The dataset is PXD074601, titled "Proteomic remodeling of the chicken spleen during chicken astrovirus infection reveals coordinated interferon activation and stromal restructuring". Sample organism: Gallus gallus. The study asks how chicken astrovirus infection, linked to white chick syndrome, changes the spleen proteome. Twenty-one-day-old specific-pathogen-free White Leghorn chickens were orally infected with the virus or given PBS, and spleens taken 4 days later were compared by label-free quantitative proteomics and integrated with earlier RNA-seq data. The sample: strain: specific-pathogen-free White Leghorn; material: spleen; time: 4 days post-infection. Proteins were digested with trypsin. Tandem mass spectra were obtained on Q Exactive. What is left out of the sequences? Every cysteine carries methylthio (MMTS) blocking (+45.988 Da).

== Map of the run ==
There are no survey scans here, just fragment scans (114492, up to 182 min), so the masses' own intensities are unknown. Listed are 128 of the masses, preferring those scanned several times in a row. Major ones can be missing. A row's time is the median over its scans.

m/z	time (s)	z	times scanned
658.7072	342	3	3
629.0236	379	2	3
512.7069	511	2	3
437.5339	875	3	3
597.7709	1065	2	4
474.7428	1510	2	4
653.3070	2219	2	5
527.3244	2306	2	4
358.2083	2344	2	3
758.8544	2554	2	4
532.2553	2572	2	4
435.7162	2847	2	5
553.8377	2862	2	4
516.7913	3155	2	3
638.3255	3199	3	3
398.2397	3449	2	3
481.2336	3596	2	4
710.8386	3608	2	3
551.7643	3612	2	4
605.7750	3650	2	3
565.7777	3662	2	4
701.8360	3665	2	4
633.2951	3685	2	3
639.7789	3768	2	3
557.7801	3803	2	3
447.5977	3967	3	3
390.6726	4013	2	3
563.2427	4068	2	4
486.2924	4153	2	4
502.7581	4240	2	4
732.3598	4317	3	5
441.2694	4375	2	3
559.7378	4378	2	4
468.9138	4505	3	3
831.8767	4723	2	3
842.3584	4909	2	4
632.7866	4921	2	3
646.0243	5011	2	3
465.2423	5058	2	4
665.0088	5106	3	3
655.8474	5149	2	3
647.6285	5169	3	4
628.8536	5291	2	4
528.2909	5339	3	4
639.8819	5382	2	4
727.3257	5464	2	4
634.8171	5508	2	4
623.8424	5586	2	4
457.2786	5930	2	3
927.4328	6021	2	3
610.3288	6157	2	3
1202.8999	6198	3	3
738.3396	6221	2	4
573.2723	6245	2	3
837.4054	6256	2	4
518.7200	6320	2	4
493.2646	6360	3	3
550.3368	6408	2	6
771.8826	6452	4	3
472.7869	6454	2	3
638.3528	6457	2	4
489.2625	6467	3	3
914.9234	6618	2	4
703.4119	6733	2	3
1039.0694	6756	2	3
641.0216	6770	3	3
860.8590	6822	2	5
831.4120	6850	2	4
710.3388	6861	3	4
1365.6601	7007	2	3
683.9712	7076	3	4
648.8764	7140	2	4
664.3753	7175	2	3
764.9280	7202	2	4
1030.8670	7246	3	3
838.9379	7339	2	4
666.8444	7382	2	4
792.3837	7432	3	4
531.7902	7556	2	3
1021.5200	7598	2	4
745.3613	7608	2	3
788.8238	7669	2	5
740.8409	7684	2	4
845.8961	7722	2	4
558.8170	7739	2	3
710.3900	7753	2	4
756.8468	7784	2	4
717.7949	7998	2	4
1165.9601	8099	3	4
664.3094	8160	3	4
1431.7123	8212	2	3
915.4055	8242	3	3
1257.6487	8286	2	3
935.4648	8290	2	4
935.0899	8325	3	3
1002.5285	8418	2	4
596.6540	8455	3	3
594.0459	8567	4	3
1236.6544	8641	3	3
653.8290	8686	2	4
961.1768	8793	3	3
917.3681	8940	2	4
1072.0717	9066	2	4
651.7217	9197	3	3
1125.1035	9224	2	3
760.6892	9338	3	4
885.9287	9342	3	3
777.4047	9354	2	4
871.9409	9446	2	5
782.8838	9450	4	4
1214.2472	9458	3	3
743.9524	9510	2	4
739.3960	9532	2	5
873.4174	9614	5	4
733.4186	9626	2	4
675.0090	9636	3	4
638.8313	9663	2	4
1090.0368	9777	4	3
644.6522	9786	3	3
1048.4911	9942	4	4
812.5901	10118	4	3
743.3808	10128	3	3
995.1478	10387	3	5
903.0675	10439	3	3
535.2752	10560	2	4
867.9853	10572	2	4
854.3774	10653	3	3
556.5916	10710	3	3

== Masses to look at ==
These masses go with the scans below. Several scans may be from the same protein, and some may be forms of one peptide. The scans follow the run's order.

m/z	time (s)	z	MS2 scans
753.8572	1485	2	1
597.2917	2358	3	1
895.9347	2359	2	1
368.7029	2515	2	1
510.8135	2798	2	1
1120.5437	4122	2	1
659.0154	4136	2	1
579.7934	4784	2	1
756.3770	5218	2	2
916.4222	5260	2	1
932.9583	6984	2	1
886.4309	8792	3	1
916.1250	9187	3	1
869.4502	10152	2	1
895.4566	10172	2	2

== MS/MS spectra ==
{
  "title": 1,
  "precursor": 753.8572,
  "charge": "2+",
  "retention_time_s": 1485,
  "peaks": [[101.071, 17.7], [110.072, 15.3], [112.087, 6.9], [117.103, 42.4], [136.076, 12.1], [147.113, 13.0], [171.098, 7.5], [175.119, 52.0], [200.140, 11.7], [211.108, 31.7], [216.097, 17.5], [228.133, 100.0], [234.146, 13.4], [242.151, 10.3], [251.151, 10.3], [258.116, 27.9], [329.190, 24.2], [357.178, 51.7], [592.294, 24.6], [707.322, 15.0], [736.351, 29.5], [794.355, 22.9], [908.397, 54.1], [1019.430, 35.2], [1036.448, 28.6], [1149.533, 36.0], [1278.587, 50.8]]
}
Labelled peaks: 147.113 (y1 +K), 234.146 (y2 +S), 592.294 (y5 +TEQ), 707.322 (y6 +D), 794.355 (y7 +S), 908.397 (y8 +N), 1036.448 (y9 +Q), 1149.533 (y10 +L), 1278.587 (y11 +E), 228.133 (b2 +VQ), 357.178 (b3 +E), 1019.430 (y9-NH3), 211.108 (b2-NH3), 200.140 (a2), 216.097 (internal QS), 242.151 (internal LQ), 101.071 (imm(Q))
Peptide: VQELQNSDTEQSK with an M+1 precursor
Estimated confidence: almost certain
Runners-up: none
Protein: RNA cytosine-C(5)-methyltransferase NSUN2 (NSUN2, Q5ZLV4)

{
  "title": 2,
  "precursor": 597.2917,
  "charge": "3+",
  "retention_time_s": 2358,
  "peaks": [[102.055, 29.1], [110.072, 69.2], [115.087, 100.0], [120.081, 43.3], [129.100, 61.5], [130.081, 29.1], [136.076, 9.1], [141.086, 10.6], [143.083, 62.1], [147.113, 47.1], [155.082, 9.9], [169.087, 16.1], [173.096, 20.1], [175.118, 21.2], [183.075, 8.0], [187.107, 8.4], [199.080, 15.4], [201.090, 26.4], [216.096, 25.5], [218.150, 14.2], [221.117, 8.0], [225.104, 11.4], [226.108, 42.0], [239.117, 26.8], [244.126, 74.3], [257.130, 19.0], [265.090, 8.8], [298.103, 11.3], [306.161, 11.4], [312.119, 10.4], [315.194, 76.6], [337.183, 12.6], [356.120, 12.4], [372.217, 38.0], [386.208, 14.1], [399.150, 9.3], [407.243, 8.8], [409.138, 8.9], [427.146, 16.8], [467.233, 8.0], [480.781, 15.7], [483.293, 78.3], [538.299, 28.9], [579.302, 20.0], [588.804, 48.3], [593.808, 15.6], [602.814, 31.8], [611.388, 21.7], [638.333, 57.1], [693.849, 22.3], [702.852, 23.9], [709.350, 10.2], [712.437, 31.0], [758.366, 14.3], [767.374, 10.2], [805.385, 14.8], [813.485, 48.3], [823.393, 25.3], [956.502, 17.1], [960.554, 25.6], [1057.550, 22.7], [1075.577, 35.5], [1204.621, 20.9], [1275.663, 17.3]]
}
Labelled peaks: 147.113 (y1 +K), 218.150 (y2 +A), 483.293 (y5 +PAP), 611.388 (y6 +K), 712.437 (y7 +T), 813.485 (y8 +T), 407.243 (y8^2), 960.554 (y9 +F), 480.781 (y9^2), 1075.577 (y10 +D), 538.299 (y10^2), 1204.621 (y11 +E), 602.814 (y11^2), 1275.663 (y12 +A), 638.333 (y12^2), 702.852 (y13^2 +E), 767.374 (y14^2 +E), 143.083 (b2 +AA), 593.808 (y11-H2O^2), 693.849 (y13-H2O^2), 758.366 (y14-H2O^2), 239.117 (b3-H2O), 115.087 (a2), 102.055 (imm(E)), 120.081 (imm(F))
Peptide: AANEEAEDFTTKPAPAK
Estimated confidence: almost certain
Runners-up: none
Protein: PEST proteolytic signal-containing nuclear protein (PCNP, A0A8V0XP59)

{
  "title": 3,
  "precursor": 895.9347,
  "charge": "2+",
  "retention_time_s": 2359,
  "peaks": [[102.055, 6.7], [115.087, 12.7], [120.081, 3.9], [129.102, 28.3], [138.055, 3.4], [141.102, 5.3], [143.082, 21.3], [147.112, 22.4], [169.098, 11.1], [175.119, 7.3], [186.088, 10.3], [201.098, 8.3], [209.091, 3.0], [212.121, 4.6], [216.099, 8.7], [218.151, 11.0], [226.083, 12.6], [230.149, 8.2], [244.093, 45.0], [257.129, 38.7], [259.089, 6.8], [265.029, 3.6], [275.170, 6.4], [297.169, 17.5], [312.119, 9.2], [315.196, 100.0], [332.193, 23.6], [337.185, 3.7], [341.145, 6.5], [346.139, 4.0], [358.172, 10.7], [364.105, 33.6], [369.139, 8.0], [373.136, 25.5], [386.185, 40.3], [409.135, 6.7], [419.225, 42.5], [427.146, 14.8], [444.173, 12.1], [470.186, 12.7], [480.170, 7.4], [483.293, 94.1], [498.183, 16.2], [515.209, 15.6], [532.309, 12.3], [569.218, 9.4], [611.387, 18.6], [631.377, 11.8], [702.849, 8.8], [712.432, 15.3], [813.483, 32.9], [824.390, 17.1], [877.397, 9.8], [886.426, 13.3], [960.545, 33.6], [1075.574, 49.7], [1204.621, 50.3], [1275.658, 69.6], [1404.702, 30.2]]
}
Labelled peaks: 147.112 (y1 +K), 218.151 (y2 +A), 483.293 (y5 +PAP), 611.387 (y6 +K), 712.432 (y7 +T), 813.483 (y8 +T), 960.545 (y9 +F), 1075.574 (y10 +D), 1204.621 (y11 +E), 1275.658 (y12 +A), 1404.702 (y13 +E), 702.849 (y13^2), 824.390 (y15^2 +NE), 143.082 (b2 +AA), 515.209 (b5 +NEE), 129.102 (y1-H2O), 369.139 (b4-NH3), 498.183 (b5-NH3), 569.218 (b6-NH3), 115.087 (a2), 886.426 (prec-H2O^2), 141.102 (internal PA-CO), 169.098 (internal PA), 186.088 (internal AN), 216.099 (internal NE-CO), 226.083 (internal NE-H2O), 230.149 (internal TK), 244.093 (internal NE), 337.185 (internal PAPA), 373.136 (internal NEE), 444.173 (internal ANEE), 102.055 (imm(E)), 120.081 (imm(F))
Peptide: AANEEAEDFTTKPAPAK with an M+1 precursor
Estimated confidence: almost certain
Runners-up: none
Protein: PEST proteolytic signal-containing nuclear protein (PCNP, A0A8V0XP59)

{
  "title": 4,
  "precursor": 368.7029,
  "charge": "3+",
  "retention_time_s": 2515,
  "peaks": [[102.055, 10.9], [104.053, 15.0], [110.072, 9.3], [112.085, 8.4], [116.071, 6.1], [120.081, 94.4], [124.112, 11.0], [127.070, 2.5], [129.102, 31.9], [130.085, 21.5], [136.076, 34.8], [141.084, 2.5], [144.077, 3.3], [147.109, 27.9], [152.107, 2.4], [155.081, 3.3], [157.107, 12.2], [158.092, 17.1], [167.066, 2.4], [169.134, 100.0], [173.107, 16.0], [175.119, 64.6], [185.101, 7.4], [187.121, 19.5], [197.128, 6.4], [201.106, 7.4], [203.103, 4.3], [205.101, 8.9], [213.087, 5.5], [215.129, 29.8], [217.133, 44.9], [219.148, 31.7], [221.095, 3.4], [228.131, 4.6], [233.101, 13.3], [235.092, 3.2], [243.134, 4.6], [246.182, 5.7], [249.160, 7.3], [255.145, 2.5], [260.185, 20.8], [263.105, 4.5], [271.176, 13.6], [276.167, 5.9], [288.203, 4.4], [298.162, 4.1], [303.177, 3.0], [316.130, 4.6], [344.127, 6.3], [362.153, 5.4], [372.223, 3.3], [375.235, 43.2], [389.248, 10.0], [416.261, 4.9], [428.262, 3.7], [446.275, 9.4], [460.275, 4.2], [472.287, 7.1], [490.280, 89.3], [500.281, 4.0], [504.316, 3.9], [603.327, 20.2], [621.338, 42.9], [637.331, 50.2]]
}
Labelled peaks: none made
Peptide: no reliable match

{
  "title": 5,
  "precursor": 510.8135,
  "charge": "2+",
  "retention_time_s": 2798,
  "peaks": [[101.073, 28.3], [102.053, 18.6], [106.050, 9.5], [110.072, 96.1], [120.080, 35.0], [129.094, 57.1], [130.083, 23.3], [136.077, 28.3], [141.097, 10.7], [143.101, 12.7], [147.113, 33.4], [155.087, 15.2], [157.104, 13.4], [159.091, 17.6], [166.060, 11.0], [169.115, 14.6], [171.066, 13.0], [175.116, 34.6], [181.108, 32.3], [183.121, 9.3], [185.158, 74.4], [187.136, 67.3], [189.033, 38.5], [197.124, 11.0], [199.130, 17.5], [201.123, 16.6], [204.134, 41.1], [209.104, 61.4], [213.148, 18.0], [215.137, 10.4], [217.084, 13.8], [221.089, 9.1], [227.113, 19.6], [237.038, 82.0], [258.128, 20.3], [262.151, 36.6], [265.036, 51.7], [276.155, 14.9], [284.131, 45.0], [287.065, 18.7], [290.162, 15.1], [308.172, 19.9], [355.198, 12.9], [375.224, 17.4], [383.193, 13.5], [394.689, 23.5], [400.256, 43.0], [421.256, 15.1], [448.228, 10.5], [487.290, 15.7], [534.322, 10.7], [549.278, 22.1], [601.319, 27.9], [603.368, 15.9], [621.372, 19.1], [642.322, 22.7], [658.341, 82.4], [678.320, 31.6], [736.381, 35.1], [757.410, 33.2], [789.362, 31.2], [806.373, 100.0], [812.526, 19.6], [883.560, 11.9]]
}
Labelled peaks: 147.113 (y1 +K), 204.134 (y2 +G), 400.256 (y4 +PV), 487.290 (y5 +S), 812.526 (y8 +VLL), 883.560 (y9 +A), 209.104 (b2 +HA), 308.172 (b3 +V), 421.256 (b4 +L), 621.372 (b6 +LS), 290.162 (b3-H2O), 603.368 (b6-H2O), 181.108 (a2), 110.072 (imm(H))
Peptide: HAVLLSPVGK
Estimated confidence: almost certain
Runners-up: none
Protein: Methylated-DNA--protein-cysteine methyltransferase (MGMT, A0A1D5PYE3)
Probably mixed in: DCVGPEVEK, charge 2, m/z 511.22; its peaks: 276.155 (y2), 375.224 (y3), 601.319 (y5), 658.341 (y6), 757.410 (y7)

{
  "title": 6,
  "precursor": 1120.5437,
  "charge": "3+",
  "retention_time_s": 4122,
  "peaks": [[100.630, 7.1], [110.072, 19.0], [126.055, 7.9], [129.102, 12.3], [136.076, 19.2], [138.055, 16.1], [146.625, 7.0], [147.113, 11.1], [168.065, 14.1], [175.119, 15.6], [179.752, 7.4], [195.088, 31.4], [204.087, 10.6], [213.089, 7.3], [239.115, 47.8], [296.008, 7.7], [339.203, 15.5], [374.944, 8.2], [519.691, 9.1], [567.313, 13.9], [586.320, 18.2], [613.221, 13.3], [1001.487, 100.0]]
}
Labelled peaks: none made
Peptide: unassigned

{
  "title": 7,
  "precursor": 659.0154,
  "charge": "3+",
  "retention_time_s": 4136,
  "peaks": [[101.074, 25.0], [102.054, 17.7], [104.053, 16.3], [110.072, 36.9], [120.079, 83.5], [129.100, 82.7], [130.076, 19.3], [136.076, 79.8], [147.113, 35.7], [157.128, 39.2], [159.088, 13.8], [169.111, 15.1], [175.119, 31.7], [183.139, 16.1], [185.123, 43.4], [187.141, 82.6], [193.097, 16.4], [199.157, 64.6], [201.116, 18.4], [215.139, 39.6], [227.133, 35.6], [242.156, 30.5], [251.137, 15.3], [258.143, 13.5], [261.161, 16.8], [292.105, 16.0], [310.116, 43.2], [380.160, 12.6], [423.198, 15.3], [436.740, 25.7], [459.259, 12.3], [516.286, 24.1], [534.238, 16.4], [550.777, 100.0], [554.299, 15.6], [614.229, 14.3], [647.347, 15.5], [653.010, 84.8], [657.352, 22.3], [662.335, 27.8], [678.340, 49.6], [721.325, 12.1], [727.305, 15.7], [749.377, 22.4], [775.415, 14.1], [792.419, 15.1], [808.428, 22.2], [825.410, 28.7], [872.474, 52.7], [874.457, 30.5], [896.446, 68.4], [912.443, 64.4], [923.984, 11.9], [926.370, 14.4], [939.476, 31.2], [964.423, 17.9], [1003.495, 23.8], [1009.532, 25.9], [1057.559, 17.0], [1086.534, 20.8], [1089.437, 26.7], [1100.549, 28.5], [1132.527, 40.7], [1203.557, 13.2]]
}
Labelled peaks: 147.113 (y1 +K), 534.238 (y4 +EEE), 662.335 (y5 +K), 775.415 (y6 +I), 872.474 (y7 +P), 436.740 (y7^2), 923.984 (y15^2), 657.352 (b11^2), 129.100 (y1-H2O), 258.143 (y2-H2O), 808.428 (b7-NH3), 939.476 (b8-NH3), 1086.534 (b9-NH3), 653.010 (prec-H2O^3), 380.160 (internal TMF), 102.054 (imm(E)), 104.053 (imm(M)), 120.079 (imm(F))
Peptide: QTQIRPTMFPIKEEEK
Estimated confidence: highly likely
Runners-up: none
Protein: RNA cytosine-C(5)-methyltransferase NSUN2 (NSUN2, Q5ZLV4)

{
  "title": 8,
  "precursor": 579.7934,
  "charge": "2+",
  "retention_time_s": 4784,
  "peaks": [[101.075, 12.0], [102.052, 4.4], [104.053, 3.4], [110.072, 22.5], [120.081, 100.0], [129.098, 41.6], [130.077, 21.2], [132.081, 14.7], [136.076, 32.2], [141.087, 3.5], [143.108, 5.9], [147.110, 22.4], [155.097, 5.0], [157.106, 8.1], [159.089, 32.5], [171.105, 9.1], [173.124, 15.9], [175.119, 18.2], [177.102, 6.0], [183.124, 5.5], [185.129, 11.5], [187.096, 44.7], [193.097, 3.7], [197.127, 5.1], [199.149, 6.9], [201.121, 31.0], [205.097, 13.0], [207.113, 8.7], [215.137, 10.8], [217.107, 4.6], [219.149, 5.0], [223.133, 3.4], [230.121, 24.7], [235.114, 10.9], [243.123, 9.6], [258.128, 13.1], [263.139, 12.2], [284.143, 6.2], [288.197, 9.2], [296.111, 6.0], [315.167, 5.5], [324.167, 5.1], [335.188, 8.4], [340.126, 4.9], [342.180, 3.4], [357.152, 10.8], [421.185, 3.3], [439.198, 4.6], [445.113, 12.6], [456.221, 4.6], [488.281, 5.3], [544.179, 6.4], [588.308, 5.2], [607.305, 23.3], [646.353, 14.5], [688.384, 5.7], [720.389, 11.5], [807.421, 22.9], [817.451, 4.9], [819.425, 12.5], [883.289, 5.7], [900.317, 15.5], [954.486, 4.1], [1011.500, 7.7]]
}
Labelled peaks: 607.305 (y6), 720.389 (y7 +I), 807.421 (y8 +S), 954.486 (y9 +F), 205.097 (b2 +FG), 439.198 (b4 +FS), 421.185 (b4-H2O), 177.102 (a2), 324.167 (a3), 120.081 (imm(F))
Peptide: FGFSIGSQTSK
Estimated confidence: almost certain
Runners-up: none
Protein: PEST proteolytic signal-containing nuclear protein (PCNP, A0A8V0XP59)

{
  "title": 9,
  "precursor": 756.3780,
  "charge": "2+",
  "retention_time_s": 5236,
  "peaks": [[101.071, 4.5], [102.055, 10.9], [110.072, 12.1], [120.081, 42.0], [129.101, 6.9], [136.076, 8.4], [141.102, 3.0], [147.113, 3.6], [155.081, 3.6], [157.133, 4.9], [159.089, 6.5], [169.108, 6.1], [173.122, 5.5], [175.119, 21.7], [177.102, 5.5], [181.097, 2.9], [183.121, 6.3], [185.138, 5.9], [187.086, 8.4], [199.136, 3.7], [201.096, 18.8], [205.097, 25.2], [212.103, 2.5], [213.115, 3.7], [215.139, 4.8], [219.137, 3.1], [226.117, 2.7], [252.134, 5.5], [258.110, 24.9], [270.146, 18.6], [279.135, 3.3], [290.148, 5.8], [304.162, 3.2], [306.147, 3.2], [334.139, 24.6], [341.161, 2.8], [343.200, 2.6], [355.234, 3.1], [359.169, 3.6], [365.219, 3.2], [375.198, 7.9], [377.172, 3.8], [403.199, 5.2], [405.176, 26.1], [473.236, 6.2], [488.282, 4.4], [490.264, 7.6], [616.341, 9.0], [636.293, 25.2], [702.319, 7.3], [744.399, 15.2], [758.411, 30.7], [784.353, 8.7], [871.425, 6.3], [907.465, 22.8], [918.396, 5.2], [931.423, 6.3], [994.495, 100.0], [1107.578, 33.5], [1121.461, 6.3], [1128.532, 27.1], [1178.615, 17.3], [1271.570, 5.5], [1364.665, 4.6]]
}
Labelled peaks: 175.119 (y1 +R), 304.162 (y2 +E), 375.198 (y3 +A), 488.282 (y4 +L), 616.341 (y5 +Q), 744.399 (y6 +Q), 907.465 (y7 +Y), 994.495 (y8 +S), 1107.578 (y9 +I), 1178.615 (y10 +A), 205.097 (b2 +FG), 334.139 (b3 +E), 405.176 (b4 +A), 187.086 (b2-H2O), 177.102 (a2), 306.147 (a3), 258.110 (internal GEA), 101.071 (imm(Q)), 102.055 (imm(E)), 120.081 (imm(F)), 136.076 (imm(Y))
Peptide: FGEAISYQQLAER
Estimated confidence: almost certain
Runners-up: none
Protein: Methylated-DNA--protein-cysteine methyltransferase (MGMT, A0A1D5PYE3)

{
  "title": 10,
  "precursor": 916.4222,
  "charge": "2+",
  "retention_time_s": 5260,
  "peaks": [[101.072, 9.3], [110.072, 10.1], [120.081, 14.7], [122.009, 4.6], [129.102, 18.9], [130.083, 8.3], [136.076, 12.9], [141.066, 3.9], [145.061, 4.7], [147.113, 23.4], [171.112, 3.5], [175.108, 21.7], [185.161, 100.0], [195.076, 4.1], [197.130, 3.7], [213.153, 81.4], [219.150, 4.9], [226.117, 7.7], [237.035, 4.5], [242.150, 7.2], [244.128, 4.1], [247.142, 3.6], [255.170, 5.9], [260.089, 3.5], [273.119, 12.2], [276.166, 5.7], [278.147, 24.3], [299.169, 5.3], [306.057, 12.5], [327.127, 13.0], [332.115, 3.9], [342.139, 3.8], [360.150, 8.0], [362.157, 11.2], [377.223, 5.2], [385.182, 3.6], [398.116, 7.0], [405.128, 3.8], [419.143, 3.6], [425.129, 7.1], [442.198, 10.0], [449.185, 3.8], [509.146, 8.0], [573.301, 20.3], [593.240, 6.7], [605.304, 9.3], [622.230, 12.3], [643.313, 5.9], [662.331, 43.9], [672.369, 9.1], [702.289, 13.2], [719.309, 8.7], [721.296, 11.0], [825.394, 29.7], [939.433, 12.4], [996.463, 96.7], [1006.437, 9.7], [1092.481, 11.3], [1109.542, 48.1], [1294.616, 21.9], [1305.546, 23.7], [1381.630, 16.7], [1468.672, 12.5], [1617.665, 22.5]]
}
Labelled peaks: 147.113 (y1 +K), 377.223 (y3 +VM), 605.304 (y6 +GGN), 662.331 (y7 +G), 825.394 (y8 +Y), 939.433 (y9 +N), 996.463 (y10 +G), 1109.542 (y11 +I), 1294.616 (y13 +GQ), 1381.630 (y14 +S), 1468.672 (y15 +S), 1617.665 (y16 +C), 362.157 (b3 +VIC), 449.185 (b4 +S), 593.240 (b6 +SG), 721.296 (b7 +Q), 129.102 (y1-H2O), 145.061 (internal SG), 171.112 (internal IG), 237.035 (internal CS), 242.150 (internal QI), 273.119 (internal SGQ), 299.169 (internal GQI), 360.150 (internal SSGQ), 101.072 (imm(Q)), 136.076 (imm(Y))
Peptide: VICSSGQIGNYGGGNVMK with an M+2 precursor
Estimated confidence: almost certain
Runners-up: none
Protein: Methylated-DNA--protein-cysteine methyltransferase (MGMT, A0A1D5PYE3)

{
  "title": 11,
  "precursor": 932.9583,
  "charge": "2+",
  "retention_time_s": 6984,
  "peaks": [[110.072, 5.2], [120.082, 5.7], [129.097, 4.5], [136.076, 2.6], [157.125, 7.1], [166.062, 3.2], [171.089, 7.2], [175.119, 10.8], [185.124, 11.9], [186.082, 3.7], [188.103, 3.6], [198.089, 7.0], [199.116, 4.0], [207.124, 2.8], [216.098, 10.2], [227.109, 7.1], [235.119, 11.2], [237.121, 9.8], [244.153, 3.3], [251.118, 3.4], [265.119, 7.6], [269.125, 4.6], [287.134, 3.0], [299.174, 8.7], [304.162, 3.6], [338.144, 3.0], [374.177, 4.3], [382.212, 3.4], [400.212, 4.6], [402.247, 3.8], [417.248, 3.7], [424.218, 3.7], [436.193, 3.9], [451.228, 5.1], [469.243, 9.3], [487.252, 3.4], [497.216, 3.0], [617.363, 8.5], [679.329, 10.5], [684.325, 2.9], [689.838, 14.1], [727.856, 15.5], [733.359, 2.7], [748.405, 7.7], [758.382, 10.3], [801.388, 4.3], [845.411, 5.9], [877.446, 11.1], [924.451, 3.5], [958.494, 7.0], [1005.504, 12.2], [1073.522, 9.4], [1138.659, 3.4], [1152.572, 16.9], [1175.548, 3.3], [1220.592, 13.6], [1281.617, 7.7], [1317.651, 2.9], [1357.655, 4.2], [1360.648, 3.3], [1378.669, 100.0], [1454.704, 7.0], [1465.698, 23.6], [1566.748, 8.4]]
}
Labelled peaks: 175.119 (y1 +R), 304.162 (y2 +E), 417.248 (y3 +L), 617.363 (y5 +SL), 748.405 (y6 +M), 877.446 (y7 +E), 1005.504 (y8 +Q), 1152.572 (y9 +F), 1281.617 (y10 +E), 1378.669 (y11 +P), 689.838 (y11^2), 1465.698 (y12 +S), 733.359 (y12^2), 1566.748 (y13 +T), 299.174 (b3 +LAN), 487.252 (b5 +TS), 287.134 (y2-NH3), 1360.648 (y11-H2O), 382.212 (b4-H2O), 469.243 (b5-H2O), 924.451 (prec-NH3^2), 188.103 (internal NT-CO), 198.089 (internal NT-H2O), 216.098 (internal NT), 120.082 (imm(F))
Peptide: LANTSPEFQEMSLLER
Estimated confidence: almost certain
Runners-up: none
Protein: Phosphatidylinositol-3-phosphatase SAC1 (SACM1L, A0A8V0Z1D4)

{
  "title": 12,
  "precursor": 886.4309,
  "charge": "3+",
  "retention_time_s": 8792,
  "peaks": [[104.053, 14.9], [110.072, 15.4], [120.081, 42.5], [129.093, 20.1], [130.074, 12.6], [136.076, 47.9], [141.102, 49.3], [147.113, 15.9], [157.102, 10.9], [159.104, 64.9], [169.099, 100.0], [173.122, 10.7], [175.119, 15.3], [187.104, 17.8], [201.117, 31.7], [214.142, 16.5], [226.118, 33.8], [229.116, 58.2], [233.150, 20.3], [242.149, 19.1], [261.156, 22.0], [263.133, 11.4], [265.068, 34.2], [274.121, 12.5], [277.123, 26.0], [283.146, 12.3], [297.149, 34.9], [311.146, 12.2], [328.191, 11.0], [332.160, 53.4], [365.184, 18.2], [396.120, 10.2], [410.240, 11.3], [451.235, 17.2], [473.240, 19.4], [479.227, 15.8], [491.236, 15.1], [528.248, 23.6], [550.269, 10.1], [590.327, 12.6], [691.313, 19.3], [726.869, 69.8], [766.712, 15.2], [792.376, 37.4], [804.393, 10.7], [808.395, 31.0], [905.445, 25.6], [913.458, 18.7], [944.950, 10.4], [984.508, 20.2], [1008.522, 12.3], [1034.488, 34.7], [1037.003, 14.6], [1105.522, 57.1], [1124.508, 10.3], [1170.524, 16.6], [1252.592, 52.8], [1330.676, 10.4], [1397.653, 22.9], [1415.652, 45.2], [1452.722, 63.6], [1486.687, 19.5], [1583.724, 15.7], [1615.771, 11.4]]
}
Labelled peaks: 175.119 (y1 +R), 590.327 (y5), 913.458 (y7 +WH), 984.508 (y8 +A), 1452.722 (y12), 726.869 (y12^2), 1615.771 (y13 +Y), 808.395 (y13^2), 944.950 (y15^2 +SW), 1037.003 (y17^2 +AL), 766.712 (y19^3 +PQ), 229.116 (b2 +VE), 1034.488 (b17^2), 332.160 (a3), 410.240 (internal PQAL), 550.269 (internal LSWY), 104.053 (imm(M)), 110.072 (imm(H)), 136.076 (imm(Y))
Peptide: VEMPQALSWYPEELAWHTNLSR
Estimated confidence: highly likely
Runners-up: none
Protein: RNA cytosine-C(5)-methyltransferase NSUN2 (NSUN2, Q5ZLV4)
Probably mixed in: SVPAYFAETLYYSMK, charge 2, m/z 885.43; its peaks: 147.113 (y1), 365.184 (y3), 528.248 (y4), 691.313 (y5), 804.393 (y6), 905.445 (y7), 1105.522 (y9), 1252.592 (y10), 1415.652 (y11), 1486.687 (y12)

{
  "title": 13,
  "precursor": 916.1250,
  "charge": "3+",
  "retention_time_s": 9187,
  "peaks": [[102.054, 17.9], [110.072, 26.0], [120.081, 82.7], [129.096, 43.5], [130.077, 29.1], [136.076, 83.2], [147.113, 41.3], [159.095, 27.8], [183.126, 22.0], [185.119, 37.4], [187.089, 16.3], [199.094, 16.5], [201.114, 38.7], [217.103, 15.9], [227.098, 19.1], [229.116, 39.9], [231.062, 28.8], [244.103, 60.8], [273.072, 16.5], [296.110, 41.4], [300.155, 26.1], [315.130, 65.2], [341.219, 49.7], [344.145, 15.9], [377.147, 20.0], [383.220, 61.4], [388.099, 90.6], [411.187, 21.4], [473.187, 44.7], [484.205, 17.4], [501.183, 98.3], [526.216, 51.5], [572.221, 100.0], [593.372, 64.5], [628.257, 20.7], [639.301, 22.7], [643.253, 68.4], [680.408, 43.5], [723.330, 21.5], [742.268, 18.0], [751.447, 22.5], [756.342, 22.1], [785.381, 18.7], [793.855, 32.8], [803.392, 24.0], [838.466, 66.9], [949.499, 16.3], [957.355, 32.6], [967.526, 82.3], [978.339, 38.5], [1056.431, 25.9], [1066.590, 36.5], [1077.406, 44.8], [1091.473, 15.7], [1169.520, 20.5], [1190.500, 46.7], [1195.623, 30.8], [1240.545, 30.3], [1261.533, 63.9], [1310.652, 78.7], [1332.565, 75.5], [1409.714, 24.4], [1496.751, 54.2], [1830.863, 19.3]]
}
Labelled peaks: 147.113 (y1 +K), 593.372 (y5), 680.408 (y6 +S), 751.447 (y7 +A), 838.466 (y8 +S), 967.526 (y9 +E), 1066.590 (y10 +V), 1195.623 (y11 +E), 1310.652 (y12 +D), 1409.714 (y13 +V), 1496.751 (y14 +S), 1830.863 (y17 +GNY), 315.130 (b3 +QDA), 803.392 (b7), 949.499 (y9-H2O), 411.187 (b4-NH3), 526.216 (b5-NH3), 639.301 (b6-NH3), 785.381 (b7-H2O), 300.155 (internal DAI), 344.145 (internal VDE), 473.187 (internal DEVE), 102.054 (imm(E)), 110.072 (imm(H)), 120.081 (imm(F)), 136.076 (imm(Y))
Peptide: QDAIDLFLGNYSVDEVESASPLHVK
Estimated confidence: almost certain
Runners-up: none
Protein: Phosphatidylinositol-3-phosphatase SAC1 (SACM1L, A0A8V0Z1D4)

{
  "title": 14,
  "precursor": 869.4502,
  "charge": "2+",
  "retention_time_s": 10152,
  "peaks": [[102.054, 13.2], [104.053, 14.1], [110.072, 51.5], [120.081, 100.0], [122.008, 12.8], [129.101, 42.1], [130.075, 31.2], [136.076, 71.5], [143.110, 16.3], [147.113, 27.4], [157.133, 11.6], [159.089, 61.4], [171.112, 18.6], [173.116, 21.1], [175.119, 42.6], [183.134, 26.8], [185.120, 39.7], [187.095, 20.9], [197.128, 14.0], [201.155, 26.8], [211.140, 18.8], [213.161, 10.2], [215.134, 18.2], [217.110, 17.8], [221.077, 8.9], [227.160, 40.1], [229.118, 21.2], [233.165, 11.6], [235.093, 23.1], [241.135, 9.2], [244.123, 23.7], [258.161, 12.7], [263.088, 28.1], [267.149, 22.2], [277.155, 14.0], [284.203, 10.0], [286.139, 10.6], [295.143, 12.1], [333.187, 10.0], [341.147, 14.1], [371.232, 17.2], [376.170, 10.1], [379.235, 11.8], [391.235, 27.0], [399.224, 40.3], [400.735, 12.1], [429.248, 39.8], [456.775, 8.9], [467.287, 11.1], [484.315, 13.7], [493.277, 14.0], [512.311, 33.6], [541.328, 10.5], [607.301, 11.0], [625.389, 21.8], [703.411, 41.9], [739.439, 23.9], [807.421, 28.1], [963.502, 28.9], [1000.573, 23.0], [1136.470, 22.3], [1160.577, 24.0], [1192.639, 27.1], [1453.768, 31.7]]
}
Labelled peaks: none made
Peptide: unknown

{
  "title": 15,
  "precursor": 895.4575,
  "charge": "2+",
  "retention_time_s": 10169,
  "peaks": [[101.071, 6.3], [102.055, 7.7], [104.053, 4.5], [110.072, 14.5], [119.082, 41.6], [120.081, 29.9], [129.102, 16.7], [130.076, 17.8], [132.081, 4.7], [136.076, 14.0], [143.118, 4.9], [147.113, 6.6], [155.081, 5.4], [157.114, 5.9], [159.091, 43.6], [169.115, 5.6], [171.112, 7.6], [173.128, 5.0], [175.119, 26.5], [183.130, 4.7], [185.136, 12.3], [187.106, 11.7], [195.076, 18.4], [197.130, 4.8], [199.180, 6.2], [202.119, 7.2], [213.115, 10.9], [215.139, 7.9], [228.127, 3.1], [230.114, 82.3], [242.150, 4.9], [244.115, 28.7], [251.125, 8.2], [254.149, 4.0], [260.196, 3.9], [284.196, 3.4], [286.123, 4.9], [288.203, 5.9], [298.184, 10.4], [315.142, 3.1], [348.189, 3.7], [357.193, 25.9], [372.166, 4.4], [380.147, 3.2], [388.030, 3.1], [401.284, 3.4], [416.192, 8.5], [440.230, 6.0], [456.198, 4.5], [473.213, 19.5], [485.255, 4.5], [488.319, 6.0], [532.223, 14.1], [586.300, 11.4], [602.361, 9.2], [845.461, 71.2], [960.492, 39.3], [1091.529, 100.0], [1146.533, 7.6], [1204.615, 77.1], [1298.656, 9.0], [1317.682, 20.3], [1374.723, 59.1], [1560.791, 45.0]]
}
Labelled peaks: 175.119 (y1 +R), 288.203 (y2 +I), 401.284 (y3 +L), 488.319 (y4 +S), 602.361 (y5 +N), 845.461 (y7 +GW), 960.492 (y8 +D), 1091.529 (y9 +M), 1204.615 (y10 +I), 1374.723 (y12 +GL), 1560.791 (y13 +W), 230.114 (b2 +TQ), 416.192 (b3 +W), 473.213 (b4 +G), 586.300 (b5 +L), 202.119 (a2), 143.118 (internal GL-CO), 171.112 (internal GL), 284.196 (internal GLI), 357.193 (internal WGL), 372.166 (internal QWG), 101.071 (imm(Q)), 104.053 (imm(M)), 159.091 (imm(W))
Peptide: TQWGLIMDGWNSLIR
Estimated confidence: almost certain
Runners-up: none
Protein: Phosphatidylinositol-3-phosphatase SAC1 (SACM1L, A0A8V0Z1D4)

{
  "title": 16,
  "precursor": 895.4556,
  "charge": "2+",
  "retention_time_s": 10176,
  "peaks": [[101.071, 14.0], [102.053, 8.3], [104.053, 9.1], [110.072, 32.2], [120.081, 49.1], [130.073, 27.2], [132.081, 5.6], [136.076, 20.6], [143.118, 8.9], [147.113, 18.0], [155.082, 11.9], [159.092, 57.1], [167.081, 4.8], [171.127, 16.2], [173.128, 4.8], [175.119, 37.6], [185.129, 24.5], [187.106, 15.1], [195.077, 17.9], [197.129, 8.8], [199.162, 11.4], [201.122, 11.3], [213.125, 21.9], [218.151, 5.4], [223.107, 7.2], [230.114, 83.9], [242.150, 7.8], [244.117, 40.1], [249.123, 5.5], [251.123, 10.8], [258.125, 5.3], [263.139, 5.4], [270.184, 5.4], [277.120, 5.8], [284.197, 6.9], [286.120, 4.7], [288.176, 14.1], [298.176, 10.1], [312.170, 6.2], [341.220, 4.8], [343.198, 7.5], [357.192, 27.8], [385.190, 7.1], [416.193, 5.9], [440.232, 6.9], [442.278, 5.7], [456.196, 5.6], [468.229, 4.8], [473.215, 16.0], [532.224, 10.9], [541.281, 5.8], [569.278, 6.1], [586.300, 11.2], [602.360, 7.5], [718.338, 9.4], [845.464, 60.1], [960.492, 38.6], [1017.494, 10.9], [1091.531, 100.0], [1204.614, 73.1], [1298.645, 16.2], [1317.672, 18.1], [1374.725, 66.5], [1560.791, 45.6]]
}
Same precursor as scan 15 and at about the same time. Shared peaks include that scan's y1, y5, y7, y8, y9, y10, y12 and y13.
Labelled peaks: 175.119 (y1 +R), 602.360 (y5), 845.464 (y7 +GW), 960.492 (y8 +D), 1091.531 (y9 +M), 1204.614 (y10 +I), 1374.725 (y12 +GL), 1560.791 (y13 +W), 230.114 (b2 +TQ), 416.193 (b3 +W), 473.215 (b4 +G), 586.300 (b5 +L), 569.278 (b5-NH3), 173.128 (internal SL-CO), 201.122 (internal SL), 284.197 (internal GLI), 357.192 (internal WGL), 101.071 (imm(Q)), 104.053 (imm(M)), 159.092 (imm(W))
Peptide: TQWGLIMDGWNSLIR
Estimated confidence: almost certain
Runners-up: none
Protein: Phosphatidylinositol-3-phosphatase SAC1 (SACM1L, A0A8V0Z1D4)

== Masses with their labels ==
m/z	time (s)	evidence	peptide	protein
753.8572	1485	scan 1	VQELQNSDTEQSK with an M+1 precursor	NSUN2
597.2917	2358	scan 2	AANEEAEDFTTKPAPAK	PCNP
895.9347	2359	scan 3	AANEEAEDFTTKPAPAK with an M+1 precursor	PCNP
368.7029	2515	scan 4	not assigned	-
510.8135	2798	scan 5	HAVLLSPVGK	MGMT
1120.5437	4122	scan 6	not assigned	-
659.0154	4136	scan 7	QTQIRPTMFPIKEEEK	NSUN2
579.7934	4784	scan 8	FGFSIGSQTSK	PCNP
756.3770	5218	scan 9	FGEAISYQQLAER	MGMT
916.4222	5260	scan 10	VICSSGQIGNYGGGNVMK with an M+2 precursor	MGMT
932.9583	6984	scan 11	LANTSPEFQEMSLLER	SACM1L
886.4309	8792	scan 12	VEMPQALSWYPEELAWHTNLSR	NSUN2
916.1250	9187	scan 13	QDAIDLFLGNYSVDEVESASPLHVK	SACM1L
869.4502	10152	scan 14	not assigned	-
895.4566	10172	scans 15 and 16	TQWGLIMDGWNSLIR	SACM1L

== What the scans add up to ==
- Scans 1, 7 and 12: 3 peptides of RNA cytosine-C(5)-methyltransferase NSUN2 (NSUN2, Q5ZLV4). These scans cover residues 112-133, 385-400 and 482-494 of its 796 residues.
- Scans 2, 3 and 8: 2 peptides of PEST proteolytic signal-containing nuclear protein (PCNP, A0A8V0XP59). These scans cover residues 109-125 and 129-139 of its 237 residues.
- Scans 5, 9 and 10: 3 peptides of Methylated-DNA--protein-cysteine methyltransferase (MGMT, A0A1D5PYE3). These scans cover residues 85-94, 187-199 and 227-244 of its 260 residues.
- Scans 11, 13, 15 and 16: 3 peptides of Phosphatidylinositol-3-phosphatase SAC1 (SACM1L, A0A8V0Z1D4). These scans cover residues 164-179, 484-498 and 510-534 of its 605 residues.